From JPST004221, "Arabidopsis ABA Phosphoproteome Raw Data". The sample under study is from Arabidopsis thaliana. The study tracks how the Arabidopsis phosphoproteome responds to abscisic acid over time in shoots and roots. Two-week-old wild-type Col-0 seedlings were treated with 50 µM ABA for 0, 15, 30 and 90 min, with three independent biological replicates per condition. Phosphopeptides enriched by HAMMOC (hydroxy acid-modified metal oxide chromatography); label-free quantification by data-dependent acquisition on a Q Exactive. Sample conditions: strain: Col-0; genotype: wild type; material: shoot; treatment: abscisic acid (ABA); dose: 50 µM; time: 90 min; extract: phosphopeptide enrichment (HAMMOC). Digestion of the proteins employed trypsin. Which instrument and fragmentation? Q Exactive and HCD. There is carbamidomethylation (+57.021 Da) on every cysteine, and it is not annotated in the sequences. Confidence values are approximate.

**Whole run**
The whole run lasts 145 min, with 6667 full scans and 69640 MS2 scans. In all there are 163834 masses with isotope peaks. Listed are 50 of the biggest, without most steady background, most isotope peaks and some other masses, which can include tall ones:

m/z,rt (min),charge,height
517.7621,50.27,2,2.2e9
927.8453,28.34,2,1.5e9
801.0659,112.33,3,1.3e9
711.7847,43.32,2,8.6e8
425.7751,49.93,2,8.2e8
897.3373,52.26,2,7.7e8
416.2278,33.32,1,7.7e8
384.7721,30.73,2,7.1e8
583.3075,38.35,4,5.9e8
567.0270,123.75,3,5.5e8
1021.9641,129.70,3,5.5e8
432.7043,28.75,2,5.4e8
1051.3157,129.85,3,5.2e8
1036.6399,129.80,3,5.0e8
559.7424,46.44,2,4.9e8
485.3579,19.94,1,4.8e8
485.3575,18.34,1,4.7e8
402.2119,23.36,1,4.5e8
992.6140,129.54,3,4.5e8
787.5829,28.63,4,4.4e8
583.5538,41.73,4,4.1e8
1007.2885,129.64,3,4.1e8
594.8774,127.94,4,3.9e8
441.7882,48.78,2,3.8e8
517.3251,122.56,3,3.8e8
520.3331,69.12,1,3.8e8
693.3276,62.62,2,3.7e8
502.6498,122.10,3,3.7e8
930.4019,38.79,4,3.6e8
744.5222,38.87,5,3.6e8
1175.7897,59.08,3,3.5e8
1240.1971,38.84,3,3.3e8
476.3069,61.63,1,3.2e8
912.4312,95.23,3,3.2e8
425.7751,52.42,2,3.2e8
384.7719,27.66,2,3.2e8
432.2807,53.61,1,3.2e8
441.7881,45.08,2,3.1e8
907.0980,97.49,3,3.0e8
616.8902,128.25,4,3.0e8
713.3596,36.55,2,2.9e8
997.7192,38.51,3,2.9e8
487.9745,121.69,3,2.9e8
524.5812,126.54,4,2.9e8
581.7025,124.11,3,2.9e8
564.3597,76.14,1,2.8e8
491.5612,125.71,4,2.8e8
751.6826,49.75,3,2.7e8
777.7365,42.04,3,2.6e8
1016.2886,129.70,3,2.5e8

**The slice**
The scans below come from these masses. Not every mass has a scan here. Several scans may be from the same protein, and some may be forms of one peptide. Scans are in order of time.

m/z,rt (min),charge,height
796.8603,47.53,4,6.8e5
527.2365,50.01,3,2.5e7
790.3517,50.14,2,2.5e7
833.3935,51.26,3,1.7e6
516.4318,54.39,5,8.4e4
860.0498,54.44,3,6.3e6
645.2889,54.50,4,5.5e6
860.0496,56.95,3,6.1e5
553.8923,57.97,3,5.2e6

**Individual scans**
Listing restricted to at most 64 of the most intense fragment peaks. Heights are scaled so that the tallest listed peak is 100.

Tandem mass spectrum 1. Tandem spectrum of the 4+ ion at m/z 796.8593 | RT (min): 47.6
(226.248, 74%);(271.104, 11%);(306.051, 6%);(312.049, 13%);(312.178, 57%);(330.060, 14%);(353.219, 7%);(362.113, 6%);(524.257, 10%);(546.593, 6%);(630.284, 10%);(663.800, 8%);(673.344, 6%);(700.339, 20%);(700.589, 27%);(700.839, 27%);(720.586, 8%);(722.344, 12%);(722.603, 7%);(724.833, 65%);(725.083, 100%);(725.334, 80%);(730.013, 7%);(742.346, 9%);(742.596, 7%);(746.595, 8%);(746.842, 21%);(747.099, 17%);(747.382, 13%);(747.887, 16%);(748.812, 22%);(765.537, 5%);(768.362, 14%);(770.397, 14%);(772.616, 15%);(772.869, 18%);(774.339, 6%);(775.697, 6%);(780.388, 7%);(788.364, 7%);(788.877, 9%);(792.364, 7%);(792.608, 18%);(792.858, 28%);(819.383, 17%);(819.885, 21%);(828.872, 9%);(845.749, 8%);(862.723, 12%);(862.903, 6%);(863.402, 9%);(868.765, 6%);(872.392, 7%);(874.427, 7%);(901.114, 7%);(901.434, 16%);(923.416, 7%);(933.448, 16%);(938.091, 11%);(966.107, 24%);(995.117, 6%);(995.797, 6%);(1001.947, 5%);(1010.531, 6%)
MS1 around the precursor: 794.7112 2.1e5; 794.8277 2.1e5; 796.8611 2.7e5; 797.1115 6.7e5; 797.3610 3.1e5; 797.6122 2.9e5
Proposed sequence: NSS[+79.9663]PPSPLHPAASHSPPPPQPYRT[+79.9663]PDHR [unlikely, 25%]; NSSPPS[+79.9663]PLHPAASHSPPPPQPYRT[+79.9663]PDHR [unlikely, 20%]; NSSPPSPLHPAAS[+79.9663]HSPPPPQPYRT[+79.9663]PDHR [unlikely, 15%]; NS[+79.9663]SPPSPLHPAASHSPPPPQPYRT[+79.9663]PDHR [unlikely, 10%]
Protein: Phospholipase-like protein (PEARLI 4) family protein (At4g38550, A0A1P8B5D8), if the peptide is right
Ion assignments, assuming the first: 725.334 = b15-H3PO4++ | 312.178 = y2+ | 792.858 = precursor-NH3++++ 13C | 746.842 = y26++++ 13C | 819.885 = y13++ 13C | 792.608 = precursor-NH3++++ | 819.383 = y13++ | 747.099 = y26++++ 13C2 | 770.397 = y13-H3PO4++ | 722.344 = y11++ | 271.104 = b3-H3PO4+ | 524.257 = y4+ | 863.402 = y14++ 13C | 845.749 = y22+++ | 746.595 = y26++++ | 792.364 = precursor-H2O++++ | 730.013 = y19+++ | 862.903 = y14++ | 774.339 = b15++ | 362.113 = int. S[+79.9663]PP | 673.344 = y11-H3PO4++ | 775.697 = y20+++ | 546.593 = y13+++ | 995.117 = y26+++ | 1001.947 = y17-NH3++

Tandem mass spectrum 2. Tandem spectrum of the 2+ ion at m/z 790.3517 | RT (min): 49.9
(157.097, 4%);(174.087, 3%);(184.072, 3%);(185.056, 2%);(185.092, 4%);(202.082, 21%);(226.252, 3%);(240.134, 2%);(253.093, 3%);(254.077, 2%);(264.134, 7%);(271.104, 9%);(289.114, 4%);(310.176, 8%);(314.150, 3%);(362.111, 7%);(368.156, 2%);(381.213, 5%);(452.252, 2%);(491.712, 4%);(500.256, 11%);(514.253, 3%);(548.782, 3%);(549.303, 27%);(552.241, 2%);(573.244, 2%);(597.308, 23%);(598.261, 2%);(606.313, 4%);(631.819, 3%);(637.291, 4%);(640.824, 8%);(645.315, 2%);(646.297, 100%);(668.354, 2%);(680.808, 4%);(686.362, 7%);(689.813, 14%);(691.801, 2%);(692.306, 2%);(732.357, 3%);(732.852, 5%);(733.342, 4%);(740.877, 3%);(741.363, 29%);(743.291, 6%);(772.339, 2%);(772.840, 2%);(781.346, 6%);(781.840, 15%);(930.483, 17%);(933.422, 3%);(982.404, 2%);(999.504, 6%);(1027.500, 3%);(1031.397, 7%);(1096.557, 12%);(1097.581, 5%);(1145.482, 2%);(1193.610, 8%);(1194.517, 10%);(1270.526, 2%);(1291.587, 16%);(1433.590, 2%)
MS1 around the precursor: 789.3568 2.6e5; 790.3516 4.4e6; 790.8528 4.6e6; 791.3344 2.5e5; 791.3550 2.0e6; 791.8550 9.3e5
Proposed sequence: NSSPPS[+79.9663]PFHPAAYK [confident, 99%]
Protein: Phospholipase-like protein (PEARLI 4) family protein (At4g38550, A0A1P8B5D8)
Ion assignments: 646.297 = y11++ | 741.363 = precursor-H3PO4++ | 549.303 = y5+ | 597.308 = y11-H3PO4++ | 202.082 = b2+ | 930.483 = y8+ | 1291.587 = y11+ | 781.840 = precursor-NH3++ | 689.813 = y12++ | 1096.557 = y10-H3PO4+ | 500.256 = y9-H3PO4++ | 271.104 = b3-H2O+ | 1193.610 = y11-H3PO4+ | 310.176 = y2+ | 640.824 = y12-H3PO4++ | 1031.397 = b9+ | 686.362 = y6+ | 362.111 = int. PPS[+79.9663] | 743.291 = int. PPS[+79.9663]PFH | 781.346 = precursor-H2O++ | 999.504 = y9-H3PO4+ | 381.213 = y3+ | 289.114 = b3+ | 185.092 = int. SP | 680.808 = y12-H2O++ | 637.291 = y11-H2O++ | 157.097 = int. SP-CO | 548.782 = y10-H3PO4++ | 174.087 = a2+ | 933.422 = b9-H3PO4+ | 184.072 = b2-H2O+ | 552.241 = b6-H3PO4+ | 368.156 = b4-H2O+ | 185.056 = b2-NH3+ | 1433.590 = b13+ | 240.134 = int. PAA | 1270.526 = b12+ | 452.252 = y4+

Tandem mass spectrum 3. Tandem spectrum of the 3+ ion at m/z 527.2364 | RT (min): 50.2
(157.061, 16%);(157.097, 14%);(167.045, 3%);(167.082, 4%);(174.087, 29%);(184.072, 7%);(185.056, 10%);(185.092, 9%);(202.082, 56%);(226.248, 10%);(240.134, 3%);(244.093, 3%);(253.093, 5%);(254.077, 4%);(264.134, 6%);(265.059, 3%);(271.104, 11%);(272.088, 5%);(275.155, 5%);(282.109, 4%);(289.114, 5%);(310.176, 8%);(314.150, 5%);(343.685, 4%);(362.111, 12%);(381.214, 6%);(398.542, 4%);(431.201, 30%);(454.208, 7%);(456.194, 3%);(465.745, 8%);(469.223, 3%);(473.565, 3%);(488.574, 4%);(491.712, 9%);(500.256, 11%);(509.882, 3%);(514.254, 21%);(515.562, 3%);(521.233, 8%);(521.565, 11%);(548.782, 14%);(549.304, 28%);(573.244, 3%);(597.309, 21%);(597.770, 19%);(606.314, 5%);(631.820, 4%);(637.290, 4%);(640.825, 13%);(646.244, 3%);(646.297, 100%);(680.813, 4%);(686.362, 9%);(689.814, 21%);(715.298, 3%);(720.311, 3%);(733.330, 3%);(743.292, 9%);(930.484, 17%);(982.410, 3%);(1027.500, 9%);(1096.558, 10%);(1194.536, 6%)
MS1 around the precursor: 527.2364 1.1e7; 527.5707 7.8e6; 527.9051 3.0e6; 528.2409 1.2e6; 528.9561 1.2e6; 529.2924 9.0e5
The same neutral mass as scan 2, in a different charge state and at about the same time. Shared peaks include that scan's b3+, y2+, y3+, y5+, y6+, y8+, y11++ and y12++.
Proposed sequence: NSSPPS[+79.9663]PFHPAAYK [confident, 99%]
Protein: Phospholipase-like protein (PEARLI 4) family protein (At4g38550, A0A1P8B5D8)
Ion assignments: 646.297 = y11++ | 202.082 = b2+ | 431.201 = y11+++ | 174.087 = a2+ | 549.304 = y5+ | 597.309 = y11-H3PO4++ | 689.814 = y12++ | 597.770 = y10++ | 930.484 = y8+ | 548.782 = y10-H3PO4++ | 157.097 = int. SP-CO | 640.825 = y12-H3PO4++ | 362.111 = int. PPS[+79.9663] | 271.104 = b3-H2O+ | 500.256 = y9-H3PO4++ | 521.565 = precursor-NH3+++ | 185.056 = b2-NH3+ | 1096.558 = y10-H3PO4+ | 185.092 = int. SP | 743.292 = int. PPS[+79.9663]PFH | 686.362 = y6+ | 310.176 = y2+ | 521.233 = precursor-H2O+++ | 465.745 = y8++ | 184.072 = b2-H2O+ | 1194.536 = y10+ | 381.214 = y3+ | 289.114 = b3+ | 272.088 = b3-NH3+ | 275.155 = y5++ | 637.290 = y11-H2O++ | 343.685 = y6++ | 680.813 = y12-H2O++ | 167.082 = int. SP-H2O | 240.134 = int. PAA | 733.330 = y13++ | 265.059 = int. PS[+79.9663]

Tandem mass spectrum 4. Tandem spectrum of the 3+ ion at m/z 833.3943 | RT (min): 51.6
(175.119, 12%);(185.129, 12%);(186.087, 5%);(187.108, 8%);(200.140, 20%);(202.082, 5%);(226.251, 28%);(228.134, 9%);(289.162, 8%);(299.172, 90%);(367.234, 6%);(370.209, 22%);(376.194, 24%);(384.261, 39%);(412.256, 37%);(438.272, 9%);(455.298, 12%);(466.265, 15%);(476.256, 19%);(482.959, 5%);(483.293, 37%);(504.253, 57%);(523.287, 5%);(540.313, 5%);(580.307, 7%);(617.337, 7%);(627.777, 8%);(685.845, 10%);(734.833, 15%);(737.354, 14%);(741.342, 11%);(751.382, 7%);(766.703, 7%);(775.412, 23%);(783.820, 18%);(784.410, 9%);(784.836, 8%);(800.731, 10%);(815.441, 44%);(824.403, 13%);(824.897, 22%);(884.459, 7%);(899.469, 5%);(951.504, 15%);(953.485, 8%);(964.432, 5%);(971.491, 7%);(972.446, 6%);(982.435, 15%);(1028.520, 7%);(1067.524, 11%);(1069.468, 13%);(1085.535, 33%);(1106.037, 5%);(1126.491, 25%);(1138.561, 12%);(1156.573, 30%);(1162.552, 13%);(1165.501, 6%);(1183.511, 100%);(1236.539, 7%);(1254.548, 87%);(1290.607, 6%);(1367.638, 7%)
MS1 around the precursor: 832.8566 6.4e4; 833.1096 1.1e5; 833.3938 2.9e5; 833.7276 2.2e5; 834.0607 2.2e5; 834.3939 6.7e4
Proposed sequence: NSS[+79.9663]PPSPLHPAASHSPPPPQPYR [possible, 50%]; NSSPPS[+79.9663]PLHPAASHSPPPPQPYR [unlikely, 30%]; NSSPPSPLHPAASHS[+79.9663]PPPPQPYR [unlikely, 5%]
Protein: Phospholipase-like protein (PEARLI 4) family protein (At4g38550, A0A1P8B5D8)
Ion assignments, assuming the first: 476.256 = y8++ | 951.504 = y8+ | 1138.561 = b12-H3PO4+ | 175.119 = y1+ | 1067.524 = b11-H3PO4+ | 800.731 = precursor-H3PO4+++ | 751.382 = y14++ | 1236.539 = b12+ | 1165.501 = b11+ | 202.082 = b2+

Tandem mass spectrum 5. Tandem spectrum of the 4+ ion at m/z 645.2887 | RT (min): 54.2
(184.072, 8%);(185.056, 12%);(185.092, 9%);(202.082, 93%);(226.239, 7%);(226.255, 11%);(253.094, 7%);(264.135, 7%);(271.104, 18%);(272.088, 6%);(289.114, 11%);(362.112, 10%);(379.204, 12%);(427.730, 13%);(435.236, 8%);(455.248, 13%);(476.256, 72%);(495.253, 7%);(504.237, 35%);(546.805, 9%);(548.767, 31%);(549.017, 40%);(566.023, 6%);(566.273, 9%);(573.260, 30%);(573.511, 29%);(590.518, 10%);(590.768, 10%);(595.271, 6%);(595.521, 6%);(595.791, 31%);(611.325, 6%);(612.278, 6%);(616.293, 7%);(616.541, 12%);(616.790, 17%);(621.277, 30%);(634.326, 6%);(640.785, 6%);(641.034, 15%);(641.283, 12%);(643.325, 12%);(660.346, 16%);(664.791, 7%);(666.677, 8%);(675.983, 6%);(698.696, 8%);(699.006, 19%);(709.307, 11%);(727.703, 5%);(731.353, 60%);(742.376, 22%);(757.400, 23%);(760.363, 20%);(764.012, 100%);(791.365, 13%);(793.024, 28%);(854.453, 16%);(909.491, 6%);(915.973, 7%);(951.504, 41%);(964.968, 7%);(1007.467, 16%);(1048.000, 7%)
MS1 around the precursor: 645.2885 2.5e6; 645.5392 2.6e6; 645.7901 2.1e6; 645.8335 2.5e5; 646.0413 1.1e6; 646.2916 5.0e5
Proposed sequence: NSSPPS[+79.9663]PLHPAASHS[+79.9663]PPPPQPYR [possible, 50%]; NSSPPS[+79.9663]PLHPAAS[+79.9663]HSPPPPQPYR [unlikely, 35%]
Protein: Phospholipase-like protein (PEARLI 4) family protein (At4g38550, A0A1P8B5D8)
Ion assignments, assuming the first: 764.012 = y20+++ | 202.082 = b2+ | 476.256 = y8++ | 951.504 = y8+ | 573.260 = y20++++ | 573.511 = y20++++ 13C | 793.024 = y21+++ | 757.400 = y6+ | 742.376 = y14-H3PO4++ | 271.104 = b3-H2O+ | 854.453 = y7+ | 660.346 = y5+ | 641.034 = precursor-NH3++++ | 427.730 = y7++ | 791.365 = y14++ | 643.325 = y5-NH3+ | 185.056 = b2-NH3+ | 641.283 = precursor-NH3++++ 13C | 379.204 = y6++ | 709.307 = int. PPS[+79.9663]PLH | 289.114 = b3+ | 362.112 = int. PPS[+79.9663] | 185.092 = int. SP | 435.236 = y3+ | 184.072 = b2-H2O+ | 1048.000 = y19-H3PO4++ | 964.968 = y17++ | 915.973 = y17-H3PO4++ | 272.088 = b3-NH3+ | 640.785 = precursor-H2O++++

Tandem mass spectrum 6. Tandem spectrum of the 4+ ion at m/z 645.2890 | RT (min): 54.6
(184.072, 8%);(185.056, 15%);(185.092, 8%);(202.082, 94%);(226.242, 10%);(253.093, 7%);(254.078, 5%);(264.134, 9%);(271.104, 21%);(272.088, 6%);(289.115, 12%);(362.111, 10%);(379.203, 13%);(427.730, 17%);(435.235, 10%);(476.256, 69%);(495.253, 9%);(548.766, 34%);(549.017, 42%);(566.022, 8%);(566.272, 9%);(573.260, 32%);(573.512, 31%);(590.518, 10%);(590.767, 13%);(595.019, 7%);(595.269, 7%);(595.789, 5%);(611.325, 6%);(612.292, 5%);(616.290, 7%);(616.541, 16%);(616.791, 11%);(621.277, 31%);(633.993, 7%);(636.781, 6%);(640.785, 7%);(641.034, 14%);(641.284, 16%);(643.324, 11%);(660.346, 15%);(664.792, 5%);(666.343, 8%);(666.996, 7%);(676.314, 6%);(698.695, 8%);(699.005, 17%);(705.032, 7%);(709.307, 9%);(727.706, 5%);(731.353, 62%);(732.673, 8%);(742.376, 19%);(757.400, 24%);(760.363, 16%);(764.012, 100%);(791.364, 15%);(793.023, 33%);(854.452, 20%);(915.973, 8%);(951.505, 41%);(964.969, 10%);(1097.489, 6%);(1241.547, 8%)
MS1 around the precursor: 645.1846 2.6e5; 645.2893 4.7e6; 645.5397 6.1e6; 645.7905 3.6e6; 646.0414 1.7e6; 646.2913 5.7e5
Proposed sequence: NSSPPS[+79.9663]PLHPAASHS[+79.9663]PPPPQPYR [possible, 50%]; NSSPPS[+79.9663]PLHPAAS[+79.9663]HSPPPPQPYR [unlikely, 35%]
Protein: Phospholipase-like protein (PEARLI 4) family protein (At4g38550, A0A1P8B5D8)
Ion assignments, assuming the first: 764.012 = y20+++ | 202.082 = b2+ | 476.256 = y8++ | 951.505 = y8+ | 793.023 = y21+++ | 573.260 = y20++++ | 573.512 = y20++++ 13C | 757.400 = y6+ | 271.104 = b3-H2O+ | 854.452 = y7+ | 742.376 = y14-H3PO4++ | 427.730 = y7++ | 641.284 = precursor-NH3++++ 13C | 791.364 = y14++ | 185.056 = b2-NH3+ | 660.346 = y5+ | 641.034 = precursor-NH3++++ | 379.203 = y6++ | 289.115 = b3+ | 643.324 = y5-NH3+ | 362.111 = int. PPS[+79.9663] | 435.235 = y3+ | 964.969 = y17++ | 709.307 = int. PPS[+79.9663]PLH | 185.092 = int. SP | 184.072 = b2-H2O+ | 915.973 = y17-H3PO4++ | 640.785 = precursor-H2O++++ | 595.269 = y21++++ 13C | 595.019 = y21++++ | 272.088 = b3-NH3+

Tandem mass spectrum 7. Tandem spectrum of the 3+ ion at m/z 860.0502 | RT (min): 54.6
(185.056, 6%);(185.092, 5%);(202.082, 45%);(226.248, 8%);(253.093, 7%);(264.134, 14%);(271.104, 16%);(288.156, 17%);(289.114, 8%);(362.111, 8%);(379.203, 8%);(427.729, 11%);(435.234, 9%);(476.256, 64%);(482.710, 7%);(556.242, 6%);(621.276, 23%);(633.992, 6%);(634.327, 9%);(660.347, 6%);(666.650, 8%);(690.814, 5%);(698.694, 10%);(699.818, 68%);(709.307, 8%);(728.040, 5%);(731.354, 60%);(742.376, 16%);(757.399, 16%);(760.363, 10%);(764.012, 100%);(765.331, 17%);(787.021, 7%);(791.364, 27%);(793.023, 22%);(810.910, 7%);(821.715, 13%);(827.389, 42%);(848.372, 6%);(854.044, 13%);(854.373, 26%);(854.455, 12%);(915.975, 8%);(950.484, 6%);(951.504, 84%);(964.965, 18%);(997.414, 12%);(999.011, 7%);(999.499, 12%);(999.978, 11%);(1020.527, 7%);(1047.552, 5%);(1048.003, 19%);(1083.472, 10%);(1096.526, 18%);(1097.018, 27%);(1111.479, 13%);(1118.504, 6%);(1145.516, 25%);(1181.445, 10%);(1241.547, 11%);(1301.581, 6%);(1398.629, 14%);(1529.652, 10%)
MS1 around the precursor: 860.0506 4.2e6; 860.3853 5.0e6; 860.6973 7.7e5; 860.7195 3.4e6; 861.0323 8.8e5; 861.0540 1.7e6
Proposed sequence: NSSPPS[+79.9663]PLHPAASHS[+79.9663]PPPPQPYR [probable, 95%]
Protein: Phospholipase-like protein (PEARLI 4) family protein (At4g38550, A0A1P8B5D8)
Ion assignments: 764.012 = y20+++ | 951.504 = y8+ | 476.256 = y8++ | 202.082 = b2+ | 827.389 = precursor-H3PO4+++ | 1097.018 = y20-H3PO4++ 13C | 791.364 = y14++ | 854.373 = precursor-NH3+++ | 1145.516 = y20++ | 793.023 = y21+++ | 1048.003 = y19-H3PO4++ | 964.965 = y17++ | 1096.526 = y20-H3PO4++ | 765.331 = b15-H3PO4++ | 757.399 = y6+ | 271.104 = b3-H2O+ | 742.376 = y14-H3PO4++ | 854.044 = precursor-H2O+++ | 854.455 = y7+ | 997.414 = b9+ | 427.729 = y7++ | 1529.652 = b15-H3PO4+ | 435.234 = y3+ | 289.114 = b3+ | 379.203 = y6++ | 362.111 = int. PPS[+79.9663] | 709.307 = int. PPS[+79.9663]PLH | 915.975 = y17-H3PO4++ | 810.910 = y15-H3PO4++ | 1020.527 = y9-H3PO4+ | 185.056 = b2-NH3+ | 1118.504 = y9+ | 660.347 = y5+ | 185.092 = int. SP

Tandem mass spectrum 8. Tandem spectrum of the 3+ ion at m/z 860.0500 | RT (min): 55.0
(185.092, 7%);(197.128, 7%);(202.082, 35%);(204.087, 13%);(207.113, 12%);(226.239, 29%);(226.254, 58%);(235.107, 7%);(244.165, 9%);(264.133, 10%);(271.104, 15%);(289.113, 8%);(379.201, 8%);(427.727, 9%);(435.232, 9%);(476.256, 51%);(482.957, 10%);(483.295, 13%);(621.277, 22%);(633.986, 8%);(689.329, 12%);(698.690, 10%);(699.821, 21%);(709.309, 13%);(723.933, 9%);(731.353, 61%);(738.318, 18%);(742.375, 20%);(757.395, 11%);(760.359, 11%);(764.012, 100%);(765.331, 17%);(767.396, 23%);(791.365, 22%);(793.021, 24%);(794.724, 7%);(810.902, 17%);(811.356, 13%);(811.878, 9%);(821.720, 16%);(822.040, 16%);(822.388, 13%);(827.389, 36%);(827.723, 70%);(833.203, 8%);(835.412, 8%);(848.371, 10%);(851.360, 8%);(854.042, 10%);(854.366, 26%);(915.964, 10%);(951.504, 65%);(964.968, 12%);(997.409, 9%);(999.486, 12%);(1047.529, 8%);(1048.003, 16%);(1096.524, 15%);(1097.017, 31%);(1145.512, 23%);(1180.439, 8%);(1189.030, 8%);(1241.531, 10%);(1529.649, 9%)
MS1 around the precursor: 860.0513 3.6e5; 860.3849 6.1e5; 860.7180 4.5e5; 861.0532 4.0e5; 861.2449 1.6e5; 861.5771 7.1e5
The same precursor as scan 7 and at about the same time. A modification may sit on another residue here, which would move the fragments between the two sites. Recurring here: that scan's y7++, y8+, y8++, y14++, y17++, y20++, y20+++ and y21+++.
Proposed sequence: NSSPPS[+79.9663]PLHPAAS[+79.9663]HSPPPPQPYR [possible, 60%]; NSSPPS[+79.9663]PLHPAASHS[+79.9663]PPPPQPYR [unlikely, 35%]
Protein: Phospholipase-like protein (PEARLI 4) family protein (At4g38550, A0A1P8B5D8)
Ion assignments, assuming the first: 764.012 = y20+++ | 827.723 = precursor-H3PO4+++ 13C | 951.504 = y8+ | 476.256 = y8++ | 827.389 = precursor-H3PO4+++ | 202.082 = b2+ | 1097.017 = y20-H3PO4++ 13C | 854.366 = precursor-NH3+++ | 793.021 = y21+++ | 1145.512 = y20++ | 791.365 = y14++ | 742.375 = y14-H3PO4++ | 810.902 = y15-H3PO4++ | 765.331 = b15-H3PO4++ | 1048.003 = y19-H3PO4++ | 1096.524 = y20-H3PO4++ | 271.104 = b3-H2O+ | 709.309 = int. PPS[+79.9663]PLH | 964.968 = y17++ | 999.486 = y18-H3PO4++ | 757.395 = y6+ | 915.964 = y17-H3PO4++ | 854.042 = precursor-H2O+++ | 427.727 = y7++ | 1529.649 = b15-H3PO4+ | 435.232 = y3+ | 997.409 = b9+ | 289.113 = b3+ | 379.201 = y6++ | 1189.030 = y21++

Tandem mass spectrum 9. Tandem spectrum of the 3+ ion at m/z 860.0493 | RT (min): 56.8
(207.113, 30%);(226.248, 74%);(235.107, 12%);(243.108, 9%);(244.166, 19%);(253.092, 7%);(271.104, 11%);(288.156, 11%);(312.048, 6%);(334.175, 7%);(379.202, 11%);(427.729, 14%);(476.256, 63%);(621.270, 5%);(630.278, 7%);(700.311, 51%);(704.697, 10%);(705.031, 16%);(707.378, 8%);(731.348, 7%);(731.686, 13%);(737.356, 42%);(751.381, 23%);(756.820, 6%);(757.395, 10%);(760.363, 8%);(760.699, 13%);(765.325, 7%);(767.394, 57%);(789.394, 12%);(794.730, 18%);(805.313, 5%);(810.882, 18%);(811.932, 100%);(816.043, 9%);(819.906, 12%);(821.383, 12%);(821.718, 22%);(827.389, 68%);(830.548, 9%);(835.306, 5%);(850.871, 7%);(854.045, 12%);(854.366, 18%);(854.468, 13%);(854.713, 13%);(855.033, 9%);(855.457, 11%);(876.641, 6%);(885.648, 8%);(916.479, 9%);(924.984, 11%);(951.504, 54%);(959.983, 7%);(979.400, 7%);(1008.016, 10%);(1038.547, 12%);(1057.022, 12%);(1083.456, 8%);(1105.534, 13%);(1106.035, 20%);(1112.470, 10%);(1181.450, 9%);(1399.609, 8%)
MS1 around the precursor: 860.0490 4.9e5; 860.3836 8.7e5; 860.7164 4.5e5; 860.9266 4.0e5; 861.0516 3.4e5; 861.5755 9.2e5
The same precursor as scan 7, but 2 min later. A modification may sit on another residue here, which would move the fragments between the two sites. The peaks in common include scan 7's y6+, y6++, y7+, y7++, y8+ and y8++.
Proposed sequence: NSS[+79.9663]PPS[+79.9663]PLHPAASHSPPPPQPYR [possible, 60%]; NS[+79.9663]SPPS[+79.9663]PLHPAASHSPPPPQPYR [unlikely, 25%]
Protein: Phospholipase-like protein (PEARLI 4) family protein (At4g38550, A0A1P8B5D8)
Ion assignments, assuming the first: 827.389 = precursor-H3PO4+++ | 476.256 = y8++ | 951.504 = y8+ | 737.356 = y20+++ | 751.381 = y14++ | 1106.035 = y20++ 13C | 854.366 = precursor-NH3+++ | 427.729 = y7++ | 854.468 = y7+ | 1105.534 = y20++ | 1057.022 = y19++ | 819.906 = y15++ | 1038.547 = y9+ | 854.045 = precursor-H2O+++ | 271.104 = b3-H3PO4+ | 924.984 = y17++ | 379.202 = y6++ | 757.395 = y6+ | 1008.016 = y19-H3PO4++ | 1112.470 = b21-NH3++ | 916.479 = y17-NH3++ | 979.400 = b9-H3PO4+ | 765.325 = b15-H3PO4++ | 805.313 = b15-H2O++

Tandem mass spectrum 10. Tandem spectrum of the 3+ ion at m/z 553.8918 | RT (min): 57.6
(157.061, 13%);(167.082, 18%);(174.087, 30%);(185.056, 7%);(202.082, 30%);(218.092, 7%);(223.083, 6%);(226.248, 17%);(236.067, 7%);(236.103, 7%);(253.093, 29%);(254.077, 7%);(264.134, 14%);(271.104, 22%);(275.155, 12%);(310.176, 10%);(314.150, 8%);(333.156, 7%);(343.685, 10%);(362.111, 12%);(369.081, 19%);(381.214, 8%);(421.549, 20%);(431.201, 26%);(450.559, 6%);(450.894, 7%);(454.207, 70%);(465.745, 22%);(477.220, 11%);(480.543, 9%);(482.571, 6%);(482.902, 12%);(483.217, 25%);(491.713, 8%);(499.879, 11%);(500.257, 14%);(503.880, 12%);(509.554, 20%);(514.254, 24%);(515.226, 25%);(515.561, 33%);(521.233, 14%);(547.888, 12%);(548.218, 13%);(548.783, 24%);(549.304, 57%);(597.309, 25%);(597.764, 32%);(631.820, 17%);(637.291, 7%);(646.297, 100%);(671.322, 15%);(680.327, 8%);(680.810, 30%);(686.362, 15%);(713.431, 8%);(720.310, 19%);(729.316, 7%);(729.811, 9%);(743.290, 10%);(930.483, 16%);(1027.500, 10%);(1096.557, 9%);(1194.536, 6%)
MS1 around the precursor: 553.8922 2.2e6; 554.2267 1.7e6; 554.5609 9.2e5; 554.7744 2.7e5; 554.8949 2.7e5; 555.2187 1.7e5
Relative to scan 2, this peptide measures about 79.96 Da heavier. Recurring here: that scan's b2+, y2+, y3+, y5+, y6+, y8+ and y11++. Shifted by that mass: scan 2's b3+ to 369.081.
Proposed sequence: NSS[+79.9663]PPS[+79.9663]PFHPAAYK [confident, 99%]
Protein: Phospholipase-like protein (PEARLI 4) family protein (At4g38550, A0A1P8B5D8)
Ion assignments: 646.297 = y11++ | 549.304 = y5+ | 174.087 = a2+ | 202.082 = b2+ | 680.810 = y12-H3PO4++ | 431.201 = y11+++ | 597.309 = y11-H3PO4++ | 548.783 = y10-H3PO4++ | 465.745 = y8++ | 271.104 = b3-H3PO4+ | 369.081 = b3+ | 930.483 = y8+ | 686.362 = y6+ | 521.233 = precursor-H3PO4+++ | 500.257 = y9-H3PO4++ | 548.218 = precursor-NH3+++ | 547.888 = precursor-H2O+++ | 275.155 = y5++ | 362.111 = int. S[+79.9663]PP | 343.685 = y6++ | 743.290 = int. PPS[+79.9663]PFH | 310.176 = y2+ | 1096.557 = y10-H3PO4+ | 381.214 = y3+ | 637.291 = y11-H2O++ | 185.056 = b2-NH3+ | 1194.536 = y10+

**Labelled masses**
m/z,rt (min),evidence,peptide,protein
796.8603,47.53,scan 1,NSS[+79.9663]PPSPLHPAASHSPPPPQPYRT[+79.9663]PDHR (only a guess),"Phospholipase-like protein (PEARLI 4) family protein (A0A1P8B5D8), if the peptide is right"
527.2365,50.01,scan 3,NSSPPS[+79.9663]PFHPAAYK,Phospholipase-like protein (PEARLI 4) family protein (A0A1P8B5D8)
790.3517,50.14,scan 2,NSSPPS[+79.9663]PFHPAAYK,Phospholipase-like protein (PEARLI 4) family protein (A0A1P8B5D8)
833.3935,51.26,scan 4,NSS[+79.9663]PPSPLHPAASHSPPPPQPYR (site uncertain),Phospholipase-like protein (PEARLI 4) family protein (A0A1P8B5D8)
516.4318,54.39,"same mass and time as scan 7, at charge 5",NSSPPS[+79.9663]PLHPAASHS[+79.9663]PPPPQPYR,Phospholipase-like protein (PEARLI 4) family protein (A0A1P8B5D8)
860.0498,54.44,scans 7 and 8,NSSPPS[+79.9663]PLHPAASHS[+79.9663]PPPPQPYR,Phospholipase-like protein (PEARLI 4) family protein (A0A1P8B5D8)
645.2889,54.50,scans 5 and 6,NSSPPS[+79.9663]PLHPAASHS[+79.9663]PPPPQPYR (site uncertain),Phospholipase-like protein (PEARLI 4) family protein (A0A1P8B5D8)
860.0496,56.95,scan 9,NSS[+79.9663]PPS[+79.9663]PLHPAASHSPPPPQPYR (site uncertain),Phospholipase-like protein (PEARLI 4) family protein (A0A1P8B5D8)
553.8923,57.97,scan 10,NSS[+79.9663]PPS[+79.9663]PFHPAAYK,Phospholipase-like protein (PEARLI 4) family protein (A0A1P8B5D8)

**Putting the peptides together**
- Scans 2, 3, 4, 5, 6, 7, 8, 9 and 10: 2 peptides of Phospholipase-like protein (PEARLI 4) family protein (At4g38550, A0A1P8B5D8). These scans cover residues 235-248 and 312-334 of its 649 residues. Scan 1 may belong here too.